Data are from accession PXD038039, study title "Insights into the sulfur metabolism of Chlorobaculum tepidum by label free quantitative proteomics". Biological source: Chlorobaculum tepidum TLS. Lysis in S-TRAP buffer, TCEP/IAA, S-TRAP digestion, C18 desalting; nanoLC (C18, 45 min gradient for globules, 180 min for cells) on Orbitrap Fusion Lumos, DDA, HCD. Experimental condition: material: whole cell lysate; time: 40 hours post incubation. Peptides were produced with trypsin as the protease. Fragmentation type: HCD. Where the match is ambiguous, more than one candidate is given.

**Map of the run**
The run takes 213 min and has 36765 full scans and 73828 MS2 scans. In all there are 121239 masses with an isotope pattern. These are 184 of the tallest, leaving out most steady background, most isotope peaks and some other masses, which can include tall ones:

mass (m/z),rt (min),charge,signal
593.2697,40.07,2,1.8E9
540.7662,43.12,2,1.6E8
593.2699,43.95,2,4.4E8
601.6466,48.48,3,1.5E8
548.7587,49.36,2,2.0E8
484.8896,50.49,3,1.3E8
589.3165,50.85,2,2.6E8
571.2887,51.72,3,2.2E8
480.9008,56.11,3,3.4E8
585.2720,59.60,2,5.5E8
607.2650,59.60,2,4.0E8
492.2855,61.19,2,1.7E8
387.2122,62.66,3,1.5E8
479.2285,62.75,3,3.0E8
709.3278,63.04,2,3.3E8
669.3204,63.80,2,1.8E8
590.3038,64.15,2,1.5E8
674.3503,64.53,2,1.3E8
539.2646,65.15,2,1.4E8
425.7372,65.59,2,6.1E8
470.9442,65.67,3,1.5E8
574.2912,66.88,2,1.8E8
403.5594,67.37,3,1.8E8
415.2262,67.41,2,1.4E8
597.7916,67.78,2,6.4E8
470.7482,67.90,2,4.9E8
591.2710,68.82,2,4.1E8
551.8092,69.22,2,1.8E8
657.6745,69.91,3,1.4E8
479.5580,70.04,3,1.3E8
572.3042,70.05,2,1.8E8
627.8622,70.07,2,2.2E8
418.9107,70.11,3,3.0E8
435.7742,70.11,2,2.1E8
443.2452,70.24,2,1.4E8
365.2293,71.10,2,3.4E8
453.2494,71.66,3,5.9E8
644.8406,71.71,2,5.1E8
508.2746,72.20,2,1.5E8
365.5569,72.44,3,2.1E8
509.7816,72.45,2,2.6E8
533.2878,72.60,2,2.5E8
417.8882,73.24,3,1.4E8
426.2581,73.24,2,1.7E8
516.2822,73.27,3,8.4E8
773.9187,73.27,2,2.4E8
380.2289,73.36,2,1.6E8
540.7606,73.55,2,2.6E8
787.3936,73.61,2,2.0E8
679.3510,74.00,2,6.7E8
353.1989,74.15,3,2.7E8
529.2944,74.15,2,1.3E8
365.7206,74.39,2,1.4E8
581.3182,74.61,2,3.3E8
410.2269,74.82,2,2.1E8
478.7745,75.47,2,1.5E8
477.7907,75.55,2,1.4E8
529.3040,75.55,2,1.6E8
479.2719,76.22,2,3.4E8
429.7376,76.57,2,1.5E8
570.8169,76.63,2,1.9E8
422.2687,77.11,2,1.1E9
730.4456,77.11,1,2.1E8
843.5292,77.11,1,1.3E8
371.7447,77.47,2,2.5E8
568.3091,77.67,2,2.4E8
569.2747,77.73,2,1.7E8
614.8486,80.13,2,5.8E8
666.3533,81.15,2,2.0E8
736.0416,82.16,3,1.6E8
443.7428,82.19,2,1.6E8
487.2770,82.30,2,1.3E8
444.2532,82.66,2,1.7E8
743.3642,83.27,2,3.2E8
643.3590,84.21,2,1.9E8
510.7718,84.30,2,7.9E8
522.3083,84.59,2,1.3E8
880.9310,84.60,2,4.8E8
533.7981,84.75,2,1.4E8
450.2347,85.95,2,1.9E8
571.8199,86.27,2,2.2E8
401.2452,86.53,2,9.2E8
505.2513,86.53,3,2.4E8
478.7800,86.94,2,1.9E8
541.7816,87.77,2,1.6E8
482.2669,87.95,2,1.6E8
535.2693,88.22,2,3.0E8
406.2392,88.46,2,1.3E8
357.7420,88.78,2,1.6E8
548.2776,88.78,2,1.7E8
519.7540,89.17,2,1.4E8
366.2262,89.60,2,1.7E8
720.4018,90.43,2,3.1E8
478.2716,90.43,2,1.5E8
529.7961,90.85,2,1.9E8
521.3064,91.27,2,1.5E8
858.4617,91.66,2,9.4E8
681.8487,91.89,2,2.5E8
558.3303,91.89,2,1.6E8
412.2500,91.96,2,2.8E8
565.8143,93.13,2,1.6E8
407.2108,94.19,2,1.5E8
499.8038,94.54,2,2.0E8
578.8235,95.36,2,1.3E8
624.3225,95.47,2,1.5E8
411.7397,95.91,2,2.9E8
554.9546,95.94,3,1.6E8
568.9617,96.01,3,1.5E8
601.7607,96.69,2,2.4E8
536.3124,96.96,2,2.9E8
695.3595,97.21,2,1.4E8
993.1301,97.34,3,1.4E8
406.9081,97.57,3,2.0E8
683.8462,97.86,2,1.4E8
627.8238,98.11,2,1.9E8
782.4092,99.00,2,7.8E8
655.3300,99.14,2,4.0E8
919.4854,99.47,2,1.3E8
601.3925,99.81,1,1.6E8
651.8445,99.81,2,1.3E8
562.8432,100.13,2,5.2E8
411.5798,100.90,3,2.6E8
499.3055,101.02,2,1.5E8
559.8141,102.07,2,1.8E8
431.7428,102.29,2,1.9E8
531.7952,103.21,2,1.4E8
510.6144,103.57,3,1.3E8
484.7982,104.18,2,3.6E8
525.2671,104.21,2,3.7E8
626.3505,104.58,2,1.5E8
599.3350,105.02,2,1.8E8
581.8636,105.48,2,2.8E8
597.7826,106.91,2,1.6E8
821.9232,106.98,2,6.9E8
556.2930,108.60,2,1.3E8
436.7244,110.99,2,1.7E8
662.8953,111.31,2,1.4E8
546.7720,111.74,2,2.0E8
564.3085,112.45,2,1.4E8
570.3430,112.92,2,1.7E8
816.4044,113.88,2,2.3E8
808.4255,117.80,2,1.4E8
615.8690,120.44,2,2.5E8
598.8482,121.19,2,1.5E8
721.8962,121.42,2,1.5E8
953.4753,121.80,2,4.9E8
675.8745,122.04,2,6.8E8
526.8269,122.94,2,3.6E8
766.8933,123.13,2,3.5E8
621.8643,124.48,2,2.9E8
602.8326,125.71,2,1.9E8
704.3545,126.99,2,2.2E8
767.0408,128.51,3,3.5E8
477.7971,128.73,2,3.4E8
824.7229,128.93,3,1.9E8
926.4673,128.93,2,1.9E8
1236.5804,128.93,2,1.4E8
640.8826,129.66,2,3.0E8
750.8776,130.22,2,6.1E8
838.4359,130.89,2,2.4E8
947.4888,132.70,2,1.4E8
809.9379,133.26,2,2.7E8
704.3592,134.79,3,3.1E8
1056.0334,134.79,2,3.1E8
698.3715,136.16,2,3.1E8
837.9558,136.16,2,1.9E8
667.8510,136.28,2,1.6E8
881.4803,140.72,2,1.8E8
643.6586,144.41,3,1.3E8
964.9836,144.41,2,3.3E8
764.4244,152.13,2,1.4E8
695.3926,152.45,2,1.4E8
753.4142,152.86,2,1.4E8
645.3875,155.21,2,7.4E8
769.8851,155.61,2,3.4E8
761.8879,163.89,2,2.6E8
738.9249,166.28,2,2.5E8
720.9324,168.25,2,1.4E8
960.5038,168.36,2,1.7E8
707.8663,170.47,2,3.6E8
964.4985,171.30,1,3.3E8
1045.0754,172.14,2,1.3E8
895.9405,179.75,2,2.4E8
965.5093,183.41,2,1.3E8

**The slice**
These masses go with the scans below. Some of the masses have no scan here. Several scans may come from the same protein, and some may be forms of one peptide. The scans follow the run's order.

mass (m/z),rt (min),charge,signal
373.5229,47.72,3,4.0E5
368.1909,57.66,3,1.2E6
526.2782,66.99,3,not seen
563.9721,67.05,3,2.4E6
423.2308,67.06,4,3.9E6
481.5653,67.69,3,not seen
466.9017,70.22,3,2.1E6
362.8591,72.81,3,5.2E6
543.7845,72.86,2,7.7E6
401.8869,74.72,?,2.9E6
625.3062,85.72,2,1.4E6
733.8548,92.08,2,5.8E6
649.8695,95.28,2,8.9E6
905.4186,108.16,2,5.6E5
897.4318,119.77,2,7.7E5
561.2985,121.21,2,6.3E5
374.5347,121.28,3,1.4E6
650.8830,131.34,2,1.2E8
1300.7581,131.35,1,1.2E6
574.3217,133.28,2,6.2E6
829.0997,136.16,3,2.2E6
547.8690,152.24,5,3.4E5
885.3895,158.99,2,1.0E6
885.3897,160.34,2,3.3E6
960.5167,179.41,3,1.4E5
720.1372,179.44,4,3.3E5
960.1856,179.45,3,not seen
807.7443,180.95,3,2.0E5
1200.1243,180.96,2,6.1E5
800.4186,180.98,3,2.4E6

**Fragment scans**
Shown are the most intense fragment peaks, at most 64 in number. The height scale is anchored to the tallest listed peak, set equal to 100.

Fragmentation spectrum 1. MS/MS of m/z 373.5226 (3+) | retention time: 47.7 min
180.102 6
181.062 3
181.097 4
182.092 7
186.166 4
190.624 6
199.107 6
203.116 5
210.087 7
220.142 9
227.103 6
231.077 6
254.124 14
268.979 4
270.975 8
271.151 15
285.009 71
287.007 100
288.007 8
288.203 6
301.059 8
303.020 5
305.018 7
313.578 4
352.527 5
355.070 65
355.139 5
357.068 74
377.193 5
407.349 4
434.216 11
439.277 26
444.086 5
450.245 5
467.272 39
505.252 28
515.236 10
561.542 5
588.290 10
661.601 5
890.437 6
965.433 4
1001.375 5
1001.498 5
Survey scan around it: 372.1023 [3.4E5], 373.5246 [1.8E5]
Annotation: 377.19 = y2 | 434.22 = y3 | 505.25 = y4 | 271.15 = b2 | 467.27 = b4 | 588.29 = y5-CH4SO | 254.12 = b2-NH3 | 450.25 = b4-NH3 | 439.28 = a4
Best candidate: NRPVM[Oxidation]AGW[Oxidation]R - 75%
Protein: NmrA-like domain-containing protein (CT1084, Q8KDG6), if the peptide is right

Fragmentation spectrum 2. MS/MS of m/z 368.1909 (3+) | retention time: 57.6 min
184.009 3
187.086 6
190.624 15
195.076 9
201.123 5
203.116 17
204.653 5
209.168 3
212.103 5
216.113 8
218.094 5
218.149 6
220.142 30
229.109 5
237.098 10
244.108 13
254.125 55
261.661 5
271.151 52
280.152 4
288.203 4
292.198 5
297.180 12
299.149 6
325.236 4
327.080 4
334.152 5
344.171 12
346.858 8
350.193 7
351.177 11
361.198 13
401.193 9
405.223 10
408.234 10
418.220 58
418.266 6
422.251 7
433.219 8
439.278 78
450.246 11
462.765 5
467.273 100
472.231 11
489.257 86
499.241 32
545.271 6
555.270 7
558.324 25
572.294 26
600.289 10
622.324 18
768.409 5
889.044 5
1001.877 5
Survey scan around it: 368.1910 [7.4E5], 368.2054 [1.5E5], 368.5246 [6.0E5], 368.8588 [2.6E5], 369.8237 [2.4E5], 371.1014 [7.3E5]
Annotation: 361.20 = y2 | 418.22 = y3 | 489.26 = y4 | 271.15 = b2 | 467.27 = b4 | 344.17 = y2-NH3 | 401.19 = y3-NH3 | 472.23 = y4-NH3 | 572.29 = y5-CH4SO | 254.13 = b2-NH3 | 350.19 = b3-H2O | 351.18 = b3-NH3 | 450.25 = b4-NH3 | 439.28 = a4 | 346.86 = precursor-CH4SO^3 | 216.11 = int GW-CO | 244.11 = int GW
Best candidate: NRPVM[Oxidation]AGWR - 99%
Protein: NmrA-like domain-containing protein (CT1084, Q8KDG6)

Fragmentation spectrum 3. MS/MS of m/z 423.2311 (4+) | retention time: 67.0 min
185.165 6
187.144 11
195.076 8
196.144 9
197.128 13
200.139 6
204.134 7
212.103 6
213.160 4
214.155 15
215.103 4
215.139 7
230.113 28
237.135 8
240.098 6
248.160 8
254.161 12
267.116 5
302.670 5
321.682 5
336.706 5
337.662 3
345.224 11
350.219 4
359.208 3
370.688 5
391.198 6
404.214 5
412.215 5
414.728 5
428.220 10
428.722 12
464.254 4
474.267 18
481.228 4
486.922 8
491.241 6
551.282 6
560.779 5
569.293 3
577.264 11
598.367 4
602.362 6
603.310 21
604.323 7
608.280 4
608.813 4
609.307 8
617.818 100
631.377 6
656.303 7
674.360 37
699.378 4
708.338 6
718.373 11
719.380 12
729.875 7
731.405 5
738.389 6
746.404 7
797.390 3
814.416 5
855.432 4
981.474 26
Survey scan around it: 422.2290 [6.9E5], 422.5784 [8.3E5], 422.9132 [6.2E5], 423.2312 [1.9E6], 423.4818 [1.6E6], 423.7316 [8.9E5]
Annotation: 345.22 = y3 | 474.27 = y4 | 603.31 = y5 | 370.69 = y6^2 | 797.39 = y7 | 981.47 = y9 | 491.24 = y9^2 | 569.29 = y10^2 | 617.82 = y11^2 | 412.22 = y11^3 | 674.36 = y12^2 | 738.39 = y13^2 | 215.14 = b2 | 560.78 = y10-NH3^2 | 609.31 = y11-NH3^2 | 729.88 = y13-NH3^2 | 197.13 = b2-H2O | 187.14 = a2 | 212.10 = int TQ-H2O | 230.11 = int TQ | 254.16 = int PR
Best candidate: LTQIPRPSGHEEAVR - 99%
Protein: Cytosol non-specific dipeptidase (pepD, Q8KDJ2)

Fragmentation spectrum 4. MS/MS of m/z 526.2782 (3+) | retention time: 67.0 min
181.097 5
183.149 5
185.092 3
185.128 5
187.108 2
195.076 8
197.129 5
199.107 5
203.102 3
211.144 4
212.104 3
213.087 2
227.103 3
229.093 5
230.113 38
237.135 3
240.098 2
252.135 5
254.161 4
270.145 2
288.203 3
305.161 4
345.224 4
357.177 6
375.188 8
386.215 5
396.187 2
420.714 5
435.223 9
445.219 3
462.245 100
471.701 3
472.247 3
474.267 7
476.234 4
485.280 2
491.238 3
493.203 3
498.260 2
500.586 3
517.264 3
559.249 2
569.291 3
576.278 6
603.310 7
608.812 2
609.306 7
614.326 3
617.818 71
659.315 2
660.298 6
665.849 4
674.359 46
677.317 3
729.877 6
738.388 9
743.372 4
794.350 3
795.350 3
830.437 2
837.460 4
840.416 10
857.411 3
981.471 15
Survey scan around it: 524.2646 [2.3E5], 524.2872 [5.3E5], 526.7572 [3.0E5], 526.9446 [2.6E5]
Against scan 3, this peptide measures about 113.08 Da lighter. The peaks in common include scan 3's y4, y5, y9, y9^2, y10^2, y11^2, y12^2 and y13^2.
Annotation: 345.22 = y3 | 474.27 = y4 | 603.31 = y5 | 981.47 = y9 | 491.24 = y9^2 | 569.29 = y10^2 | 617.82 = y11^2 | 674.36 = y12^2 | 738.39 = y13^2 | 230.11 = b2 | 837.46 = b8 | 608.81 = y11-H2O^2 | 609.31 = y11-NH3^2 | 665.85 = y12-NH3^2 | 729.88 = y13-NH3^2 | 212.10 = b2-H2O | 213.09 = b2-NH3 | 183.15 = int IP-CO | 185.09 = int PS | 211.14 = int IP | 254.16 = int PR
Best candidate: TQIPRPSGHEEAVR - 99%
Protein: Cytosol non-specific dipeptidase (pepD, Q8KDJ2)

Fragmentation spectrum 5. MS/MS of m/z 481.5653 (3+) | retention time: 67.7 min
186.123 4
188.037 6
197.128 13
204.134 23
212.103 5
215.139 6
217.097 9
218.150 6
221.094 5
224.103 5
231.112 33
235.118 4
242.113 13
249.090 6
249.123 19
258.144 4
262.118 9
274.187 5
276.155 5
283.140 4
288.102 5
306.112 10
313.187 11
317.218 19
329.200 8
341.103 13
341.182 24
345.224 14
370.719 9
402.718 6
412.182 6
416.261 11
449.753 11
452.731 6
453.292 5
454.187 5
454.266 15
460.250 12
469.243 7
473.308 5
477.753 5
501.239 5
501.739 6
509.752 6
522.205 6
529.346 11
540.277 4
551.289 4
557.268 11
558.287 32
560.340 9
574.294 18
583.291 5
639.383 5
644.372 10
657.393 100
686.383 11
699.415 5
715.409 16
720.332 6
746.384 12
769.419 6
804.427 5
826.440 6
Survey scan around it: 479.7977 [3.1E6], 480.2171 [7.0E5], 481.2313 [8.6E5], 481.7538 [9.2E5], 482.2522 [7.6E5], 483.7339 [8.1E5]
Annotation: -
Best candidate: unknown
Seems to contain ions of: TGM[Oxidation]PSGVIGK, charge 2, m/z 481.75; its peaks: 204.13 = y2 | 306.11 = b3 | 317.22 = y3 | 473.31 = y5 | 560.34 = y6 | 657.39 = y7 | 804.43 = y8

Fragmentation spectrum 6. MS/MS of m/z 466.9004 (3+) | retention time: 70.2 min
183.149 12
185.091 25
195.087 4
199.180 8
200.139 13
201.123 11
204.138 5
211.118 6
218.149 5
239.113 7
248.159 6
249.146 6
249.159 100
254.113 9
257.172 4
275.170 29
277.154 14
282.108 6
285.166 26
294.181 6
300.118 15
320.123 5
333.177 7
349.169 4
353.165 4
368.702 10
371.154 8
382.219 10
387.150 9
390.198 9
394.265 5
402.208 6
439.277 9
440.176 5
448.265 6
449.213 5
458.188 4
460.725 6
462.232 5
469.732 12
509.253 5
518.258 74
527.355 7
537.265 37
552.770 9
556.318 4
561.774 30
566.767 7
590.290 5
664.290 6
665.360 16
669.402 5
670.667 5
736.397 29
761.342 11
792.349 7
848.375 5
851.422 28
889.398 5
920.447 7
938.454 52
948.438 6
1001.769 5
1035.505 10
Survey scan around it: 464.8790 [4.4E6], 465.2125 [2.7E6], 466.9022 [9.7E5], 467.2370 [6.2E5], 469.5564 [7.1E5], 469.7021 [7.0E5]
Annotation: 218.15 = y2 | 275.17 = y3 | 390.20 = y4 | 537.27 = y5 | 665.36 = y6 | 736.40 = y7 | 368.70 = y7^2 | 851.42 = y8 | 938.45 = y9 | 469.73 = y9^2 | 1035.51 = y10 | 518.26 = y10^2 | 561.77 = y11^2 | 277.15 = b2 | 200.14 = y2-H2O | 201.12 = y2-NH3 | 920.45 = y9-H2O | 460.73 = y9-H2O^2 | 509.25 = y10-H2O^2 | 552.77 = y11-H2O^2 | 249.16 = a2 | 185.09 = int SP | 282.11 = int PSD-H2O | 300.12 = int PSD | 320.12 = int FDG | 371.15 = int PSDA | 387.15 = int SPSD | 462.23 = int DAKF
Best candidate: YLSPSDAKFDGAK - 99%
Protein: Outer surface protein, putative (CT2144, Q8KAL2)

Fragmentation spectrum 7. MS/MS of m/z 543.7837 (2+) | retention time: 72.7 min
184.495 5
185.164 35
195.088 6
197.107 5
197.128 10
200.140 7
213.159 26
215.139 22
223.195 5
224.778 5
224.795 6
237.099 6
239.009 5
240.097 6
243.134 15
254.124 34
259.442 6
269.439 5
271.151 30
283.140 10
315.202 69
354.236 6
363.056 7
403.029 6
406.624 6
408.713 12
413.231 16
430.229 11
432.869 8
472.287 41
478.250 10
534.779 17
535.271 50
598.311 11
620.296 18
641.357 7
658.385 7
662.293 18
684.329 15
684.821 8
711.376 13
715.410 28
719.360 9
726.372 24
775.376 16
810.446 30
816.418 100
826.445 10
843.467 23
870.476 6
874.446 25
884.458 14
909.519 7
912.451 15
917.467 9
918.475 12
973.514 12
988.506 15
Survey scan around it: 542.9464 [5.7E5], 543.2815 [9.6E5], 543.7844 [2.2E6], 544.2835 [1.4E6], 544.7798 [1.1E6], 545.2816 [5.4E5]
Annotation: 620.30 = y5 | 719.36 = y6 | 816.42 = y7 | 408.71 = y7^2 | 271.15 = b2 | 598.31 = b5 | 726.37 = b7 | 912.45 = b8 | 478.25 = y8-NH3^2 | 254.12 = b2-NH3 | 884.46 = a8 | 534.78 = precursor-H2O^2 | 535.27 = precursor-NH3^2
Best candidate: NRPVMAGWR - 99%
Protein: NmrA-like domain-containing protein (CT1084, Q8KDG6)
Likely also present: IVVIEM[Oxidation]NPR, charge 2, m/z 543.80; its peaks: 213.16 = b2 | 662.29 = y5 | 775.38 = y6 | 874.45 = y7 | 973.51 = y8

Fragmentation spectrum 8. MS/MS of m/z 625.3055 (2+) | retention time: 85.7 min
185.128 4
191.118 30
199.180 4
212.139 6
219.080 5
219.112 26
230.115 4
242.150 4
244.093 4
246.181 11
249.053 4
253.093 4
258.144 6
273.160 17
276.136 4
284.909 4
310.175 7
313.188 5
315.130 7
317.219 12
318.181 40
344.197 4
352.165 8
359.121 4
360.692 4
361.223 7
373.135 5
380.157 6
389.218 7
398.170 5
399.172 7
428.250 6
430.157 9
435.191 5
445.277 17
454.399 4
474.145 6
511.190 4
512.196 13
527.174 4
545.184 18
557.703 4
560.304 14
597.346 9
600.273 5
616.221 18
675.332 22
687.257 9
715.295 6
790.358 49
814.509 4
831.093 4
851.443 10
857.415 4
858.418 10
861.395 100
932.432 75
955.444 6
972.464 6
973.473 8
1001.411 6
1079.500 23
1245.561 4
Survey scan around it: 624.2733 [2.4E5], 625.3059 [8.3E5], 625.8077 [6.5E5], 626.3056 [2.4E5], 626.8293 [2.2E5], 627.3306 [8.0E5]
Annotation: 246.18 = y2 | 317.22 = y3 | 445.28 = y4 | 560.30 = y5 | 675.33 = y6 | 790.36 = y7 | 861.40 = y8 | 932.43 = y9 | 1079.50 = y10 | 318.18 = b3 | 389.22 = b4 | 428.25 = y4-NH3 | 361.22 = a4 | 191.12 = int FA-CO | 219.11 = int FA | 244.09 = int DQ | 315.13 = int DQA | 359.12 = int DDQ | 373.14 = int AADD | 430.16 = int DDQA | 474.15 = int DDDQ
Best candidate: GLFAADDDQAVK - 99%
Protein: Phosphatidate cytidylyltransferase (CT1990, Q8KB08)

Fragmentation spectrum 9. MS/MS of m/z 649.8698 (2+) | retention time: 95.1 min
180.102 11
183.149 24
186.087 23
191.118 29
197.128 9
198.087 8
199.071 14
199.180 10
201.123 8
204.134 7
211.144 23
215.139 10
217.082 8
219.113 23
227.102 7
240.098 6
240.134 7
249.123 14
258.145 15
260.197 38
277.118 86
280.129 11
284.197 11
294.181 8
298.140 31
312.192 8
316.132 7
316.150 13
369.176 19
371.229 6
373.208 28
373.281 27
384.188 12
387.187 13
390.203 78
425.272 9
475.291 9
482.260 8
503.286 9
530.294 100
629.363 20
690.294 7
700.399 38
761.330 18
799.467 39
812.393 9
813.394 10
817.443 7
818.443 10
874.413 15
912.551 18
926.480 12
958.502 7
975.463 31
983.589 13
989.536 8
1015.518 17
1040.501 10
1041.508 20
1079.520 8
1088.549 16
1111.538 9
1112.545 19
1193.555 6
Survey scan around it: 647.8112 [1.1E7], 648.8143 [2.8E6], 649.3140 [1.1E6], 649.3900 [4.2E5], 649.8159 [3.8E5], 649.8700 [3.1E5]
Annotation: 530.29 = y5 | 629.36 = y6 | 700.40 = y7 | 799.47 = y8 | 912.55 = y9 | 983.59 = y10 | 217.08 = b2 | 316.15 = b3 | 387.19 = b4 | 258.15 = y2-NH3 | 199.07 = b2-H2O | 298.14 = b3-H2O | 369.18 = b4-H2O | 482.26 = b5-H2O | 284.20 = int VAL | 371.23 = int SVAL | 384.19 = int PSAQ
Best candidate: ESVALVAVPSAQK - 99%
Protein: Cytosol non-specific dipeptidase (pepD, Q8KDJ2)
Likely also present: IPLTIADSDPEK, charge 2, m/z 649.85; its peaks: 211.14 = b2 | 373.21 = y3 | 425.27 = b4 | 690.29 = y6 | 761.33 = y7 | 874.41 = y8 | 926.48 = b9 | 975.46 = y9 | 1088.55 = y10

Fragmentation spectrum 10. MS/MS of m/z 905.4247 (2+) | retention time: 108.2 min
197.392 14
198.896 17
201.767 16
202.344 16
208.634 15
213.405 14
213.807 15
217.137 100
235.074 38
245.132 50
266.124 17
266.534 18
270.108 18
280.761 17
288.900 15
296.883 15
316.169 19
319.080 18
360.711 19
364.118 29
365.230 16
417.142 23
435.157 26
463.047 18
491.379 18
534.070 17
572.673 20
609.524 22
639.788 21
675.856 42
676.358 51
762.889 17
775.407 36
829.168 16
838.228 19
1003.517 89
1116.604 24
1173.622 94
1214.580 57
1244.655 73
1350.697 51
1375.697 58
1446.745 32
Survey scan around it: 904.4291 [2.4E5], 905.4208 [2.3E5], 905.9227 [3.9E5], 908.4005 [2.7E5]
Annotation: 775.41 = y7 | 1003.52 = y9 | 1116.60 = y10 | 1173.62 = y11 | 1244.66 = y12 | 1375.70 = y13 | 1446.75 = y14 | 235.07 = b2 | 364.12 = b3 | 435.16 = b4 | 417.14 = b4-H2O
Best candidate: M[Oxidation]SEAMAGLVETSNNLAR - 99%
Protein: Cytosol non-specific dipeptidase (pepD, Q8KDJ2)

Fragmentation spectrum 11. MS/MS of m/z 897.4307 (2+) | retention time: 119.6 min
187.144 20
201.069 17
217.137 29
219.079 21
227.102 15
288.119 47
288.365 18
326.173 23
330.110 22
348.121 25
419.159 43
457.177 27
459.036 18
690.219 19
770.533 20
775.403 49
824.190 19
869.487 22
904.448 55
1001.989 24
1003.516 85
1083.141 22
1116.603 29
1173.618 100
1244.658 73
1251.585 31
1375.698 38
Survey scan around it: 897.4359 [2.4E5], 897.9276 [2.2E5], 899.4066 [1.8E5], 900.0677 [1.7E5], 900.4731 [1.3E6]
Relative to scan 10, the neutral mass is about 15.99 Da lighter. Shared peaks include that scan's y7, y9, y10, y11, y12 and y13. Shifted by that mass: scan 10's b2 to 219.08, b3 to 348.12, b4 to 419.16.
Annotation: 775.40 = y7 | 904.45 = y8 | 1003.52 = y9 | 1116.60 = y10 | 1173.62 = y11 | 1244.66 = y12 | 1375.70 = y13 | 219.08 = b2 | 348.12 = b3 | 419.16 = b4 | 201.07 = b2-H2O | 330.11 = b3-H2O | 288.12 = int SEA
Best candidate: MSEAMAGLVETSNNLAR - 99%
Protein: Cytosol non-specific dipeptidase (pepD, Q8KDJ2)

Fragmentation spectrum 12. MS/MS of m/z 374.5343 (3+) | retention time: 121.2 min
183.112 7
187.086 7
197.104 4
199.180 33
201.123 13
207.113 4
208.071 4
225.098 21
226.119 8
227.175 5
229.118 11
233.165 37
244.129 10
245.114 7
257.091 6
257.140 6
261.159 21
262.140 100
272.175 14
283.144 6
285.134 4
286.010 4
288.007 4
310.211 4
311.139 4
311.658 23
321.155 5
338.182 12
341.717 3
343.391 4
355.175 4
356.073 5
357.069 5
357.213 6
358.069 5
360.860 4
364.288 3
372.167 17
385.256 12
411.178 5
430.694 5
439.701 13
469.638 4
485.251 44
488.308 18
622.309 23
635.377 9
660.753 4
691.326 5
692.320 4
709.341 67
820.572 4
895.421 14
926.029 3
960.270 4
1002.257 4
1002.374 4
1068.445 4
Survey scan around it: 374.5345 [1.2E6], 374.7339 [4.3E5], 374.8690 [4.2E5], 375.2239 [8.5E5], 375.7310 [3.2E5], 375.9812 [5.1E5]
Annotation: 338.18 = y2 | 485.25 = y3 | 622.31 = y4 | 311.66 = y4^2 | 709.34 = y5 | 355.18 = y5^2 | 895.42 = y6 | 227.18 = b2 | 321.16 = y2-NH3 | 691.33 = y5-H2O | 692.32 = y5-NH3 | 439.70 = y6-NH3^2 | 199.18 = a2 | 385.26 = a3 | 372.17 = int SHF | 411.18 = int WSH
Best candidate: ILWSHFYR - 99%
Protein: Cytosol non-specific dipeptidase (pepD, Q8KDJ2)

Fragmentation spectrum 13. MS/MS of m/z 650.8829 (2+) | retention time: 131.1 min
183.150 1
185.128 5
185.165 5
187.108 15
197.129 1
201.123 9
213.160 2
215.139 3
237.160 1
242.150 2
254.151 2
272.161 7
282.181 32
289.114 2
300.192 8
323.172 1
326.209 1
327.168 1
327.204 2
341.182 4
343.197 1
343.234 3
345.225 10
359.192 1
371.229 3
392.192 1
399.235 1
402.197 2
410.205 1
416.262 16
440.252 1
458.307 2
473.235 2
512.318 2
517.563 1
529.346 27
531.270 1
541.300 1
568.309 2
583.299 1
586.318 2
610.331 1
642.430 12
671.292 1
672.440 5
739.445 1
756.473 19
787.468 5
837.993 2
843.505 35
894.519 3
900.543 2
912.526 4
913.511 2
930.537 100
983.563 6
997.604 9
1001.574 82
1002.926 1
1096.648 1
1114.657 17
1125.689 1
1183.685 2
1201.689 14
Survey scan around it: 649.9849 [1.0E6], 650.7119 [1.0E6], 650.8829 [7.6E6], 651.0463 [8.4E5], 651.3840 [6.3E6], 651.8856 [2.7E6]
Annotation: 345.23 = y3 | 416.26 = y4 | 529.35 = y5 | 642.43 = y6 | 756.47 = y7 | 843.51 = y8 | 930.54 = y9 | 1001.57 = y10 | 1114.66 = y11 | 1201.69 = y12 | 187.11 = b2 | 300.19 = b3 | 371.23 = b4 | 399.24 = y4-NH3 | 512.32 = y5-NH3 | 739.45 = y7-NH3 | 912.53 = y9-H2O | 913.51 = y9-NH3 | 983.56 = y10-H2O | 1096.65 = y11-H2O | 1183.69 = y12-H2O | 282.18 = b3-H2O | 440.25 = b5-H2O | 343.23 = a4 | 185.13 = int LA | 201.12 = int SL | 242.15 = int LAG | 254.15 = int SLA-H2O | 272.16 = int SLA | 289.11 = int SSN | 359.19 = int SLAS | 402.20 = int SSNI
Best candidate: VSLASSNILAGIR - 99%
Protein: Outer surface protein, putative (CT2144, Q8KAL2)

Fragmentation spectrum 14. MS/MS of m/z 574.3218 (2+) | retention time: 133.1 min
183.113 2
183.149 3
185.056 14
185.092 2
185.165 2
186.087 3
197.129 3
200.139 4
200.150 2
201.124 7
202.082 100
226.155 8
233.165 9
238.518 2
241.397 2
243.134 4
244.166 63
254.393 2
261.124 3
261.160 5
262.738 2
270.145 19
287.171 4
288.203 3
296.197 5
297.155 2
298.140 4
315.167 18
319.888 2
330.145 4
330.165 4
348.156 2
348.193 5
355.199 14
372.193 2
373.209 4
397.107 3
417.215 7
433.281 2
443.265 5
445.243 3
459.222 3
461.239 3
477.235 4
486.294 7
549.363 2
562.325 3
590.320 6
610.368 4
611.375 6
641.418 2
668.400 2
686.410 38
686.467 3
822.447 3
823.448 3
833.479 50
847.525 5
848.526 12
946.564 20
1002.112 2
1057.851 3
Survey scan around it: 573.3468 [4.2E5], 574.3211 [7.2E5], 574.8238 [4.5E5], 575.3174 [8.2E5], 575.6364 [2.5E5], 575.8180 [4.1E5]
Annotation: 244.17 = y2 | 373.21 = y3 | 486.29 = y4 | 686.41 = y6 | 833.48 = y7 | 946.56 = y8 | 202.08 = b2 | 315.17 = b3 | 226.16 = y2-H2O | 355.20 = y3-H2O | 668.40 = y6-H2O | 185.06 = b2-NH3 | 297.16 = b3-H2O | 298.14 = b3-NH3 | 183.11 = int LS-H2O | 201.12 = int LS | 233.17 = int IF-CO | 243.13 = int LE | 261.16 = int IF | 330.17 = int SLE | 348.19 = int FLS
Best candidate: SNIFLSLEPK - 99%
Protein: Cytosol non-specific dipeptidase (pepD, Q8KDJ2)

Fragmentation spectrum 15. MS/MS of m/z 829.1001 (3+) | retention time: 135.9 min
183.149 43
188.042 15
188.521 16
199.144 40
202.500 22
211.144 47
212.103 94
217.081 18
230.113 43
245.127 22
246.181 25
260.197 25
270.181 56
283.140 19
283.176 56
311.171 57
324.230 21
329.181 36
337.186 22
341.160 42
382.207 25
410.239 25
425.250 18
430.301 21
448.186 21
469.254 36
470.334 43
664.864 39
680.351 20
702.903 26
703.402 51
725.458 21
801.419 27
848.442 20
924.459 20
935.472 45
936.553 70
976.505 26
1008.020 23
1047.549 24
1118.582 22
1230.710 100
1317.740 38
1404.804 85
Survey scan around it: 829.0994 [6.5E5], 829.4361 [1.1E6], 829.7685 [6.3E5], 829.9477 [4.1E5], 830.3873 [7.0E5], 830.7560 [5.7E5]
Annotation: 260.20 = y2 | 470.33 = y4 | 725.46 = y7 | 936.55 = y9 | 1404.80 = y13 | 702.90 = y13^2 | 1008.02 = y18^2 | 230.11 = b3 | 329.18 = b4 | 270.18 = y5-H2O^2 | 212.10 = b3-H2O | 311.17 = b4-H2O | 382.21 = b5-H2O | 283.14 = int NPA | 324.23 = int PIL | 341.16 = int PGW | 448.19 = int FENG | 469.25 = int PGWK | 680.35 = int PGWKPN
Best candidate: AGTVAAFENGYPGWKPNPASPILK - 90%
Protein: Cytosol non-specific dipeptidase (pepD, Q8KDJ2)

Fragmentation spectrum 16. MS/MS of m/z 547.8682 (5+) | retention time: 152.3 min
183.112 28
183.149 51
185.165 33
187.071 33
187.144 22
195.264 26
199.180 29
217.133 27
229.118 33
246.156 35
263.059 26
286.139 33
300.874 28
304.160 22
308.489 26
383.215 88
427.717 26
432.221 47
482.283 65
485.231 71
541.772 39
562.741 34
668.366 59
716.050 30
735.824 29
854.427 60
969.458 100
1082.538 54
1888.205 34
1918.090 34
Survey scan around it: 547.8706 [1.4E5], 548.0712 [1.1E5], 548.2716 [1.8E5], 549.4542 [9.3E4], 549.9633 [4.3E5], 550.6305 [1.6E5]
Annotation: 246.16 = y2 | 383.22 = y3 | 482.28 = y4 | 668.37 = y5 | 854.43 = y7 | 427.72 = y7^2 | 969.46 = y8 | 485.23 = y8^2 | 1082.54 = y9 | 541.77 = y9^2 | 187.07 = int DA | 229.12 = int ID | 286.14 = int DAV
Best candidate: NAGTAHDFTKDPIDAVIDGEWVHAR - 90%
Protein: Cytosol non-specific dipeptidase (pepD, Q8KDJ2)

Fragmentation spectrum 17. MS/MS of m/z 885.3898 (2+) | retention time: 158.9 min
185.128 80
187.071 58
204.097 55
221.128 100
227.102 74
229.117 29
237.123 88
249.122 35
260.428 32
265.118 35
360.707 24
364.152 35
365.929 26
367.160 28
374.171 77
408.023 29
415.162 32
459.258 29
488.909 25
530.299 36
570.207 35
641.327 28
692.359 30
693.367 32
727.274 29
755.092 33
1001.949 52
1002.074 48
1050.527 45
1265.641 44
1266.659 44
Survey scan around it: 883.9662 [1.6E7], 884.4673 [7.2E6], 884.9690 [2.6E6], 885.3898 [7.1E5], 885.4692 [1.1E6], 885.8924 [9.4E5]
Annotation: 204.10 = y2 | 367.16 = y3 | 249.12 = b2 | 364.15 = b3 | 187.07 = y2-NH3 | 727.27 = b6-H2O | 221.13 = a2 | 374.17 = int PEF
Best candidate: TFDSFM[Oxidation]PEFIATYNA - 90%
Protein: NmrA-like domain-containing protein (CT1084, Q8KDG6)

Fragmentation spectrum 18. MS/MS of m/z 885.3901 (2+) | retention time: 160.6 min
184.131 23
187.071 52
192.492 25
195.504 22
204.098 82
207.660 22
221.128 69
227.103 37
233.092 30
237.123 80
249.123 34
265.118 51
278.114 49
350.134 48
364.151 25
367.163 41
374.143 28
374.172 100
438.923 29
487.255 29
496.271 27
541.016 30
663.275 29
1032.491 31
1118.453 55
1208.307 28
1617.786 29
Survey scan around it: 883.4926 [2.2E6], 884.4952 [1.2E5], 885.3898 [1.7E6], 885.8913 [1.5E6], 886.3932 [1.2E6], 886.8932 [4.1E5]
The same precursor as scan 17, but 2 min later. Recurring here: scan 17's b2, b3, y2 and y3.
Annotation: 204.10 = y2 | 367.16 = y3 | 249.12 = b2 | 364.15 = b3 | 1118.45 = b9 | 187.07 = y2-NH3 | 350.13 = y3-NH3 | 221.13 = a2 | 374.17 = int PEF | 487.26 = int PEFI
Best candidate: TFDSFM[Oxidation]PEFIATYNA - 90%
Protein: NmrA-like domain-containing protein (CT1084, Q8KDG6)

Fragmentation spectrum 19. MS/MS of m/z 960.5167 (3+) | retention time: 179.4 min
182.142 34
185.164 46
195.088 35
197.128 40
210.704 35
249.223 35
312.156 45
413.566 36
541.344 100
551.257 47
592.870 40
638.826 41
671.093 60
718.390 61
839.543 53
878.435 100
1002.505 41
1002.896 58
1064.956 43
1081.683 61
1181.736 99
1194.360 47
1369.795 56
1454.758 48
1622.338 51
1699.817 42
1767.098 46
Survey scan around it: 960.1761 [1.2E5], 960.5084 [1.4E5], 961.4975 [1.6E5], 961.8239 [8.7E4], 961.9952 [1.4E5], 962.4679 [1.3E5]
Annotation: 541.34 = y5 | 839.54 = y8 | 1181.74 = y12 | 1369.80 = y14 | 195.09 = b2 | 718.39 = b7
Best candidate: HGPLEALFTVNEEAGMTGALGLKPGVLR isolated at M+2 - 60%
Protein: Cytosol non-specific dipeptidase (pepD, Q8KDJ2), if the peptide is right

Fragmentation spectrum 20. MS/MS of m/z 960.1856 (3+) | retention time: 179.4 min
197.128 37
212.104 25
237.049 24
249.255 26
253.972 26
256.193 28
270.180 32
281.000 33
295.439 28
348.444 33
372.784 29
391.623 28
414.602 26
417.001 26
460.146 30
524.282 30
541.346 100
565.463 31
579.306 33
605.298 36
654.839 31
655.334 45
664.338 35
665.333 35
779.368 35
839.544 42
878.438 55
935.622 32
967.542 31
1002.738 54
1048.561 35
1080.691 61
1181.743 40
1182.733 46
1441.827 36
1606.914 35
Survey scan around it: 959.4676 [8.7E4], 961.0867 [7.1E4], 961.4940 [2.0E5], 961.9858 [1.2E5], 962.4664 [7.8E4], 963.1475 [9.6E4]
Annotation: 541.35 = y5 | 839.54 = y8 | 1080.69 = y11 | 1181.74 = y12 | 605.30 = b6 | 654.84 = b12^2 | 935.62 = y9-NH3 | 524.28 = b10-H2O^2 | 270.18 = int GVL
Best candidate: HGPLEALFTVNEEAGMTGALGLKPGVLR isolated at M+1 - 60%
Protein: Cytosol non-specific dipeptidase (pepD, Q8KDJ2), if the peptide is right

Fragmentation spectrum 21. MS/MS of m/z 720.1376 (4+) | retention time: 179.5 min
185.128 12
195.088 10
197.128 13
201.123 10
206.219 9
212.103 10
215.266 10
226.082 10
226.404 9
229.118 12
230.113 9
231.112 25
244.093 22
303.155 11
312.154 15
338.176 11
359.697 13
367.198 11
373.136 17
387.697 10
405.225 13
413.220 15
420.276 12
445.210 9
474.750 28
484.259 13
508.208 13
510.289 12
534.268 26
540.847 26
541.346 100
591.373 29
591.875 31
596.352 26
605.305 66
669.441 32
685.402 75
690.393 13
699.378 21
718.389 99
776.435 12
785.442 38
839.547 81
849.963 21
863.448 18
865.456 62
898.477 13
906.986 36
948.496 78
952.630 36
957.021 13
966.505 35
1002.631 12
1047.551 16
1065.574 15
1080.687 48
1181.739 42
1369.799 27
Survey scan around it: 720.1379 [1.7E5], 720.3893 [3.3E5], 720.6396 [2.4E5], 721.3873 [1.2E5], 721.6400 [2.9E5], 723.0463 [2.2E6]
Annotation: 541.35 = y5 | 669.44 = y6 | 839.55 = y8 | 420.28 = y8^2 | 952.63 = y9 | 1080.69 = y11 | 540.85 = y11^2 | 1181.74 = y12 | 591.37 = y12^2 | 1369.80 = y14 | 685.40 = y14^2 | 785.44 = y16^2 | 849.96 = y17^2 | 906.99 = y18^2 | 195.09 = b2 | 405.23 = b4 | 534.27 = b5 | 605.31 = b6 | 303.16 = b6^2 | 718.39 = b7 | 359.70 = b7^2 | 865.46 = b8 | 966.51 = b9 | 1065.57 = b10 | 776.44 = y16-H2O^2 | 898.48 = y18-NH3^2 | 948.50 = b9-H2O | 474.75 = b9-H2O^2 | 690.39 = a7 | 185.13 = int AL | 201.12 = int TV | 212.10 = int TGA-H2O | 226.08 = int NE-H2O | 230.11 = int TGA | 244.09 = int NE | 373.14 = int NEE | 591.88 = y12^2+i
Best candidate: HGPLEALFTVNEEAGMTGALGLKPGVLR - 99%
Protein: Cytosol non-specific dipeptidase (pepD, Q8KDJ2)

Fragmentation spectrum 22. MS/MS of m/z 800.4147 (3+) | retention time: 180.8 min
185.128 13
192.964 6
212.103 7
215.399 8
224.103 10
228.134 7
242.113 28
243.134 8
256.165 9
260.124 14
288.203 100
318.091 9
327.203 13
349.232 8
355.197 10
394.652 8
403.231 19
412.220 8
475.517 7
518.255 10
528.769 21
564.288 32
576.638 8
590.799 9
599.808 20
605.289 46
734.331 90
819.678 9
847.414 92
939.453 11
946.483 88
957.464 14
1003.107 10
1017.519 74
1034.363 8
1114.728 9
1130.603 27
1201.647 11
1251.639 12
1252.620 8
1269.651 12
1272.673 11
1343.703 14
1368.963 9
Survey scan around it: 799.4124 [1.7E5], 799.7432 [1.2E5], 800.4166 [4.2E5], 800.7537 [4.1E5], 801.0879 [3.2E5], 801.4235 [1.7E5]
Annotation: 288.20 = y2 | 403.23 = y3 | 518.26 = y4 | 605.29 = y5 | 734.33 = y6 | 847.41 = y7 | 946.48 = y8 | 1017.52 = y9 | 1130.60 = y10 | 1201.65 = y11 | 1272.67 = y12 | 1343.70 = y13 | 260.12 = b3 | 957.46 = b11 | 1269.65 = b15 | 242.11 = b3-H2O | 355.20 = b4-H2O | 412.22 = b5-H2O | 939.45 = b11-H2O | 1251.64 = b15-H2O | 1252.62 = b15-NH3 | 185.13 = int AL | 228.13 = int GIG | 243.13 = int LE | 256.17 = int AAL | 318.09 = int SDD | 327.20 = int GIGV
Best candidate: GTTLGADNGIGVAAALAVLESDDLR - 99%
Protein: Cytosol non-specific dipeptidase (pepD, Q8KDJ2)

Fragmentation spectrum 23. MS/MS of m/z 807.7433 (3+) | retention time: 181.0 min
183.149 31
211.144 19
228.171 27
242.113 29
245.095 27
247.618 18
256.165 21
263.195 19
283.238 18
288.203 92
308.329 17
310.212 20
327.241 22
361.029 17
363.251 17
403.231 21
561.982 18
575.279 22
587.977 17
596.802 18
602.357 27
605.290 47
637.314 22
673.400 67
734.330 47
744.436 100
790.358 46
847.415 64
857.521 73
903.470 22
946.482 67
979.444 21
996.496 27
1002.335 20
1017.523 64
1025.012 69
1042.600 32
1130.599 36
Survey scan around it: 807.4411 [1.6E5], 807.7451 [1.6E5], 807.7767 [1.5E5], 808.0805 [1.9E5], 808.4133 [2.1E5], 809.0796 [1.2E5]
Annotation: 288.20 = y2 | 403.23 = y3 | 605.29 = y5 | 734.33 = y6 | 847.42 = y7 | 946.48 = y8 | 1017.52 = y9 | 1130.60 = y10 | 996.50 = y20^2 | 1025.01 = y21^2 | 979.44 = b11 | 242.11 = b3-H2O | 256.17 = int AAL
Best candidate: GTTLGADNGIGVAAALAVLESDDLR and a sodium ion in place of a proton (+21.982 Da), position not fixed by the fragments - 40%
Protein: Cytosol non-specific dipeptidase (pepD, Q8KDJ2), if the peptide is right

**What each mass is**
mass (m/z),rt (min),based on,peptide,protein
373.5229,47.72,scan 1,NRPVM[Oxidation]AGW[Oxidation]R (uncertain),"NmrA-like domain-containing protein (Q8KDG6), if the peptide is right"
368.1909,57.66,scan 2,NRPVM[Oxidation]AGWR,NmrA-like domain-containing protein (Q8KDG6)
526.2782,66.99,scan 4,TQIPRPSGHEEAVR,pepD
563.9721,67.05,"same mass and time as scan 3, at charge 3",LTQIPRPSGHEEAVR,pepD
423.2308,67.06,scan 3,LTQIPRPSGHEEAVR,pepD
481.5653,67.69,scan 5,not assigned,-
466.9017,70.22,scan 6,YLSPSDAKFDGAK,"Outer surface protein, putative (Q8KAL2)"
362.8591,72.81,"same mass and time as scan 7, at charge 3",NRPVMAGWR,NmrA-like domain-containing protein (Q8KDG6)
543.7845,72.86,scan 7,NRPVMAGWR,NmrA-like domain-containing protein (Q8KDG6)
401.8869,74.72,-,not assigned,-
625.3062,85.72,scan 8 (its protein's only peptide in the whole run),GLFAADDDQAVK,Phosphatidate cytidylyltransferase (Q8KB08) (rests on one peptide)
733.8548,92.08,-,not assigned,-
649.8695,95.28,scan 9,ESVALVAVPSAQK,pepD
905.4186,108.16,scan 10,M[Oxidation]SEAMAGLVETSNNLAR,pepD
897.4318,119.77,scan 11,MSEAMAGLVETSNNLAR,pepD
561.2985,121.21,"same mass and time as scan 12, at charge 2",ILWSHFYR,pepD
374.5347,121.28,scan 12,ILWSHFYR,pepD
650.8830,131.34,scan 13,VSLASSNILAGIR,"Outer surface protein, putative (Q8KAL2)"
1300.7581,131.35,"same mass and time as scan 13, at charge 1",VSLASSNILAGIR,"Outer surface protein, putative (Q8KAL2)"
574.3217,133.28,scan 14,SNIFLSLEPK,pepD
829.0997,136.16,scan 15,AGTVAAFENGYPGWKPNPASPILK,pepD
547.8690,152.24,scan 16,NAGTAHDFTKDPIDAVIDGEWVHAR,pepD
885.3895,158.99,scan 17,TFDSFM[Oxidation]PEFIATYNA,NmrA-like domain-containing protein (Q8KDG6)
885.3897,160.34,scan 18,TFDSFM[Oxidation]PEFIATYNA,NmrA-like domain-containing protein (Q8KDG6)
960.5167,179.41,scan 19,HGPLEALFTVNEEAGMTGALGLKPGVLR isolated at M+2 (uncertain),"pepD, if the peptide is right"
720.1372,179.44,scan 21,HGPLEALFTVNEEAGMTGALGLKPGVLR,pepD
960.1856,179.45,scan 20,HGPLEALFTVNEEAGMTGALGLKPGVLR isolated at M+1 (uncertain),"pepD, if the peptide is right"
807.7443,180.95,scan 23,"GTTLGADNGIGVAAALAVLESDDLR and a sodium ion in place of a proton (+21.982 Da), position not fixed by the fragments (only a guess)","pepD, if the peptide is right"
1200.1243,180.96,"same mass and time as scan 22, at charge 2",GTTLGADNGIGVAAALAVLESDDLR,pepD
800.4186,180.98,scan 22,GTTLGADNGIGVAAALAVLESDDLR,pepD

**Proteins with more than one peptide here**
- Scans 2, 7, 17 and 18: 2 peptides of NmrA-like domain-containing protein (CT1084, Q8KDG6). These scans cover residues 272-295 of its 295 residues. Scan 1 may belong here too.
- Scans 3, 4, 9, 10, 11, 12, 14, 15, 16, 21 and 22: 10 peptides of Cytosol non-specific dipeptidase (pepD, Q8KDJ2). These scans cover residues 2-34, 85-162, 262-274, 335-351 and 387-410 of its 486 residues. Scans 19, 20 and 23 may belong here too.
- Scans 6 and 13: 2 peptides of Outer surface protein, putative (CT2144, Q8KAL2). These scans cover residues 164-189 of its 192 residues.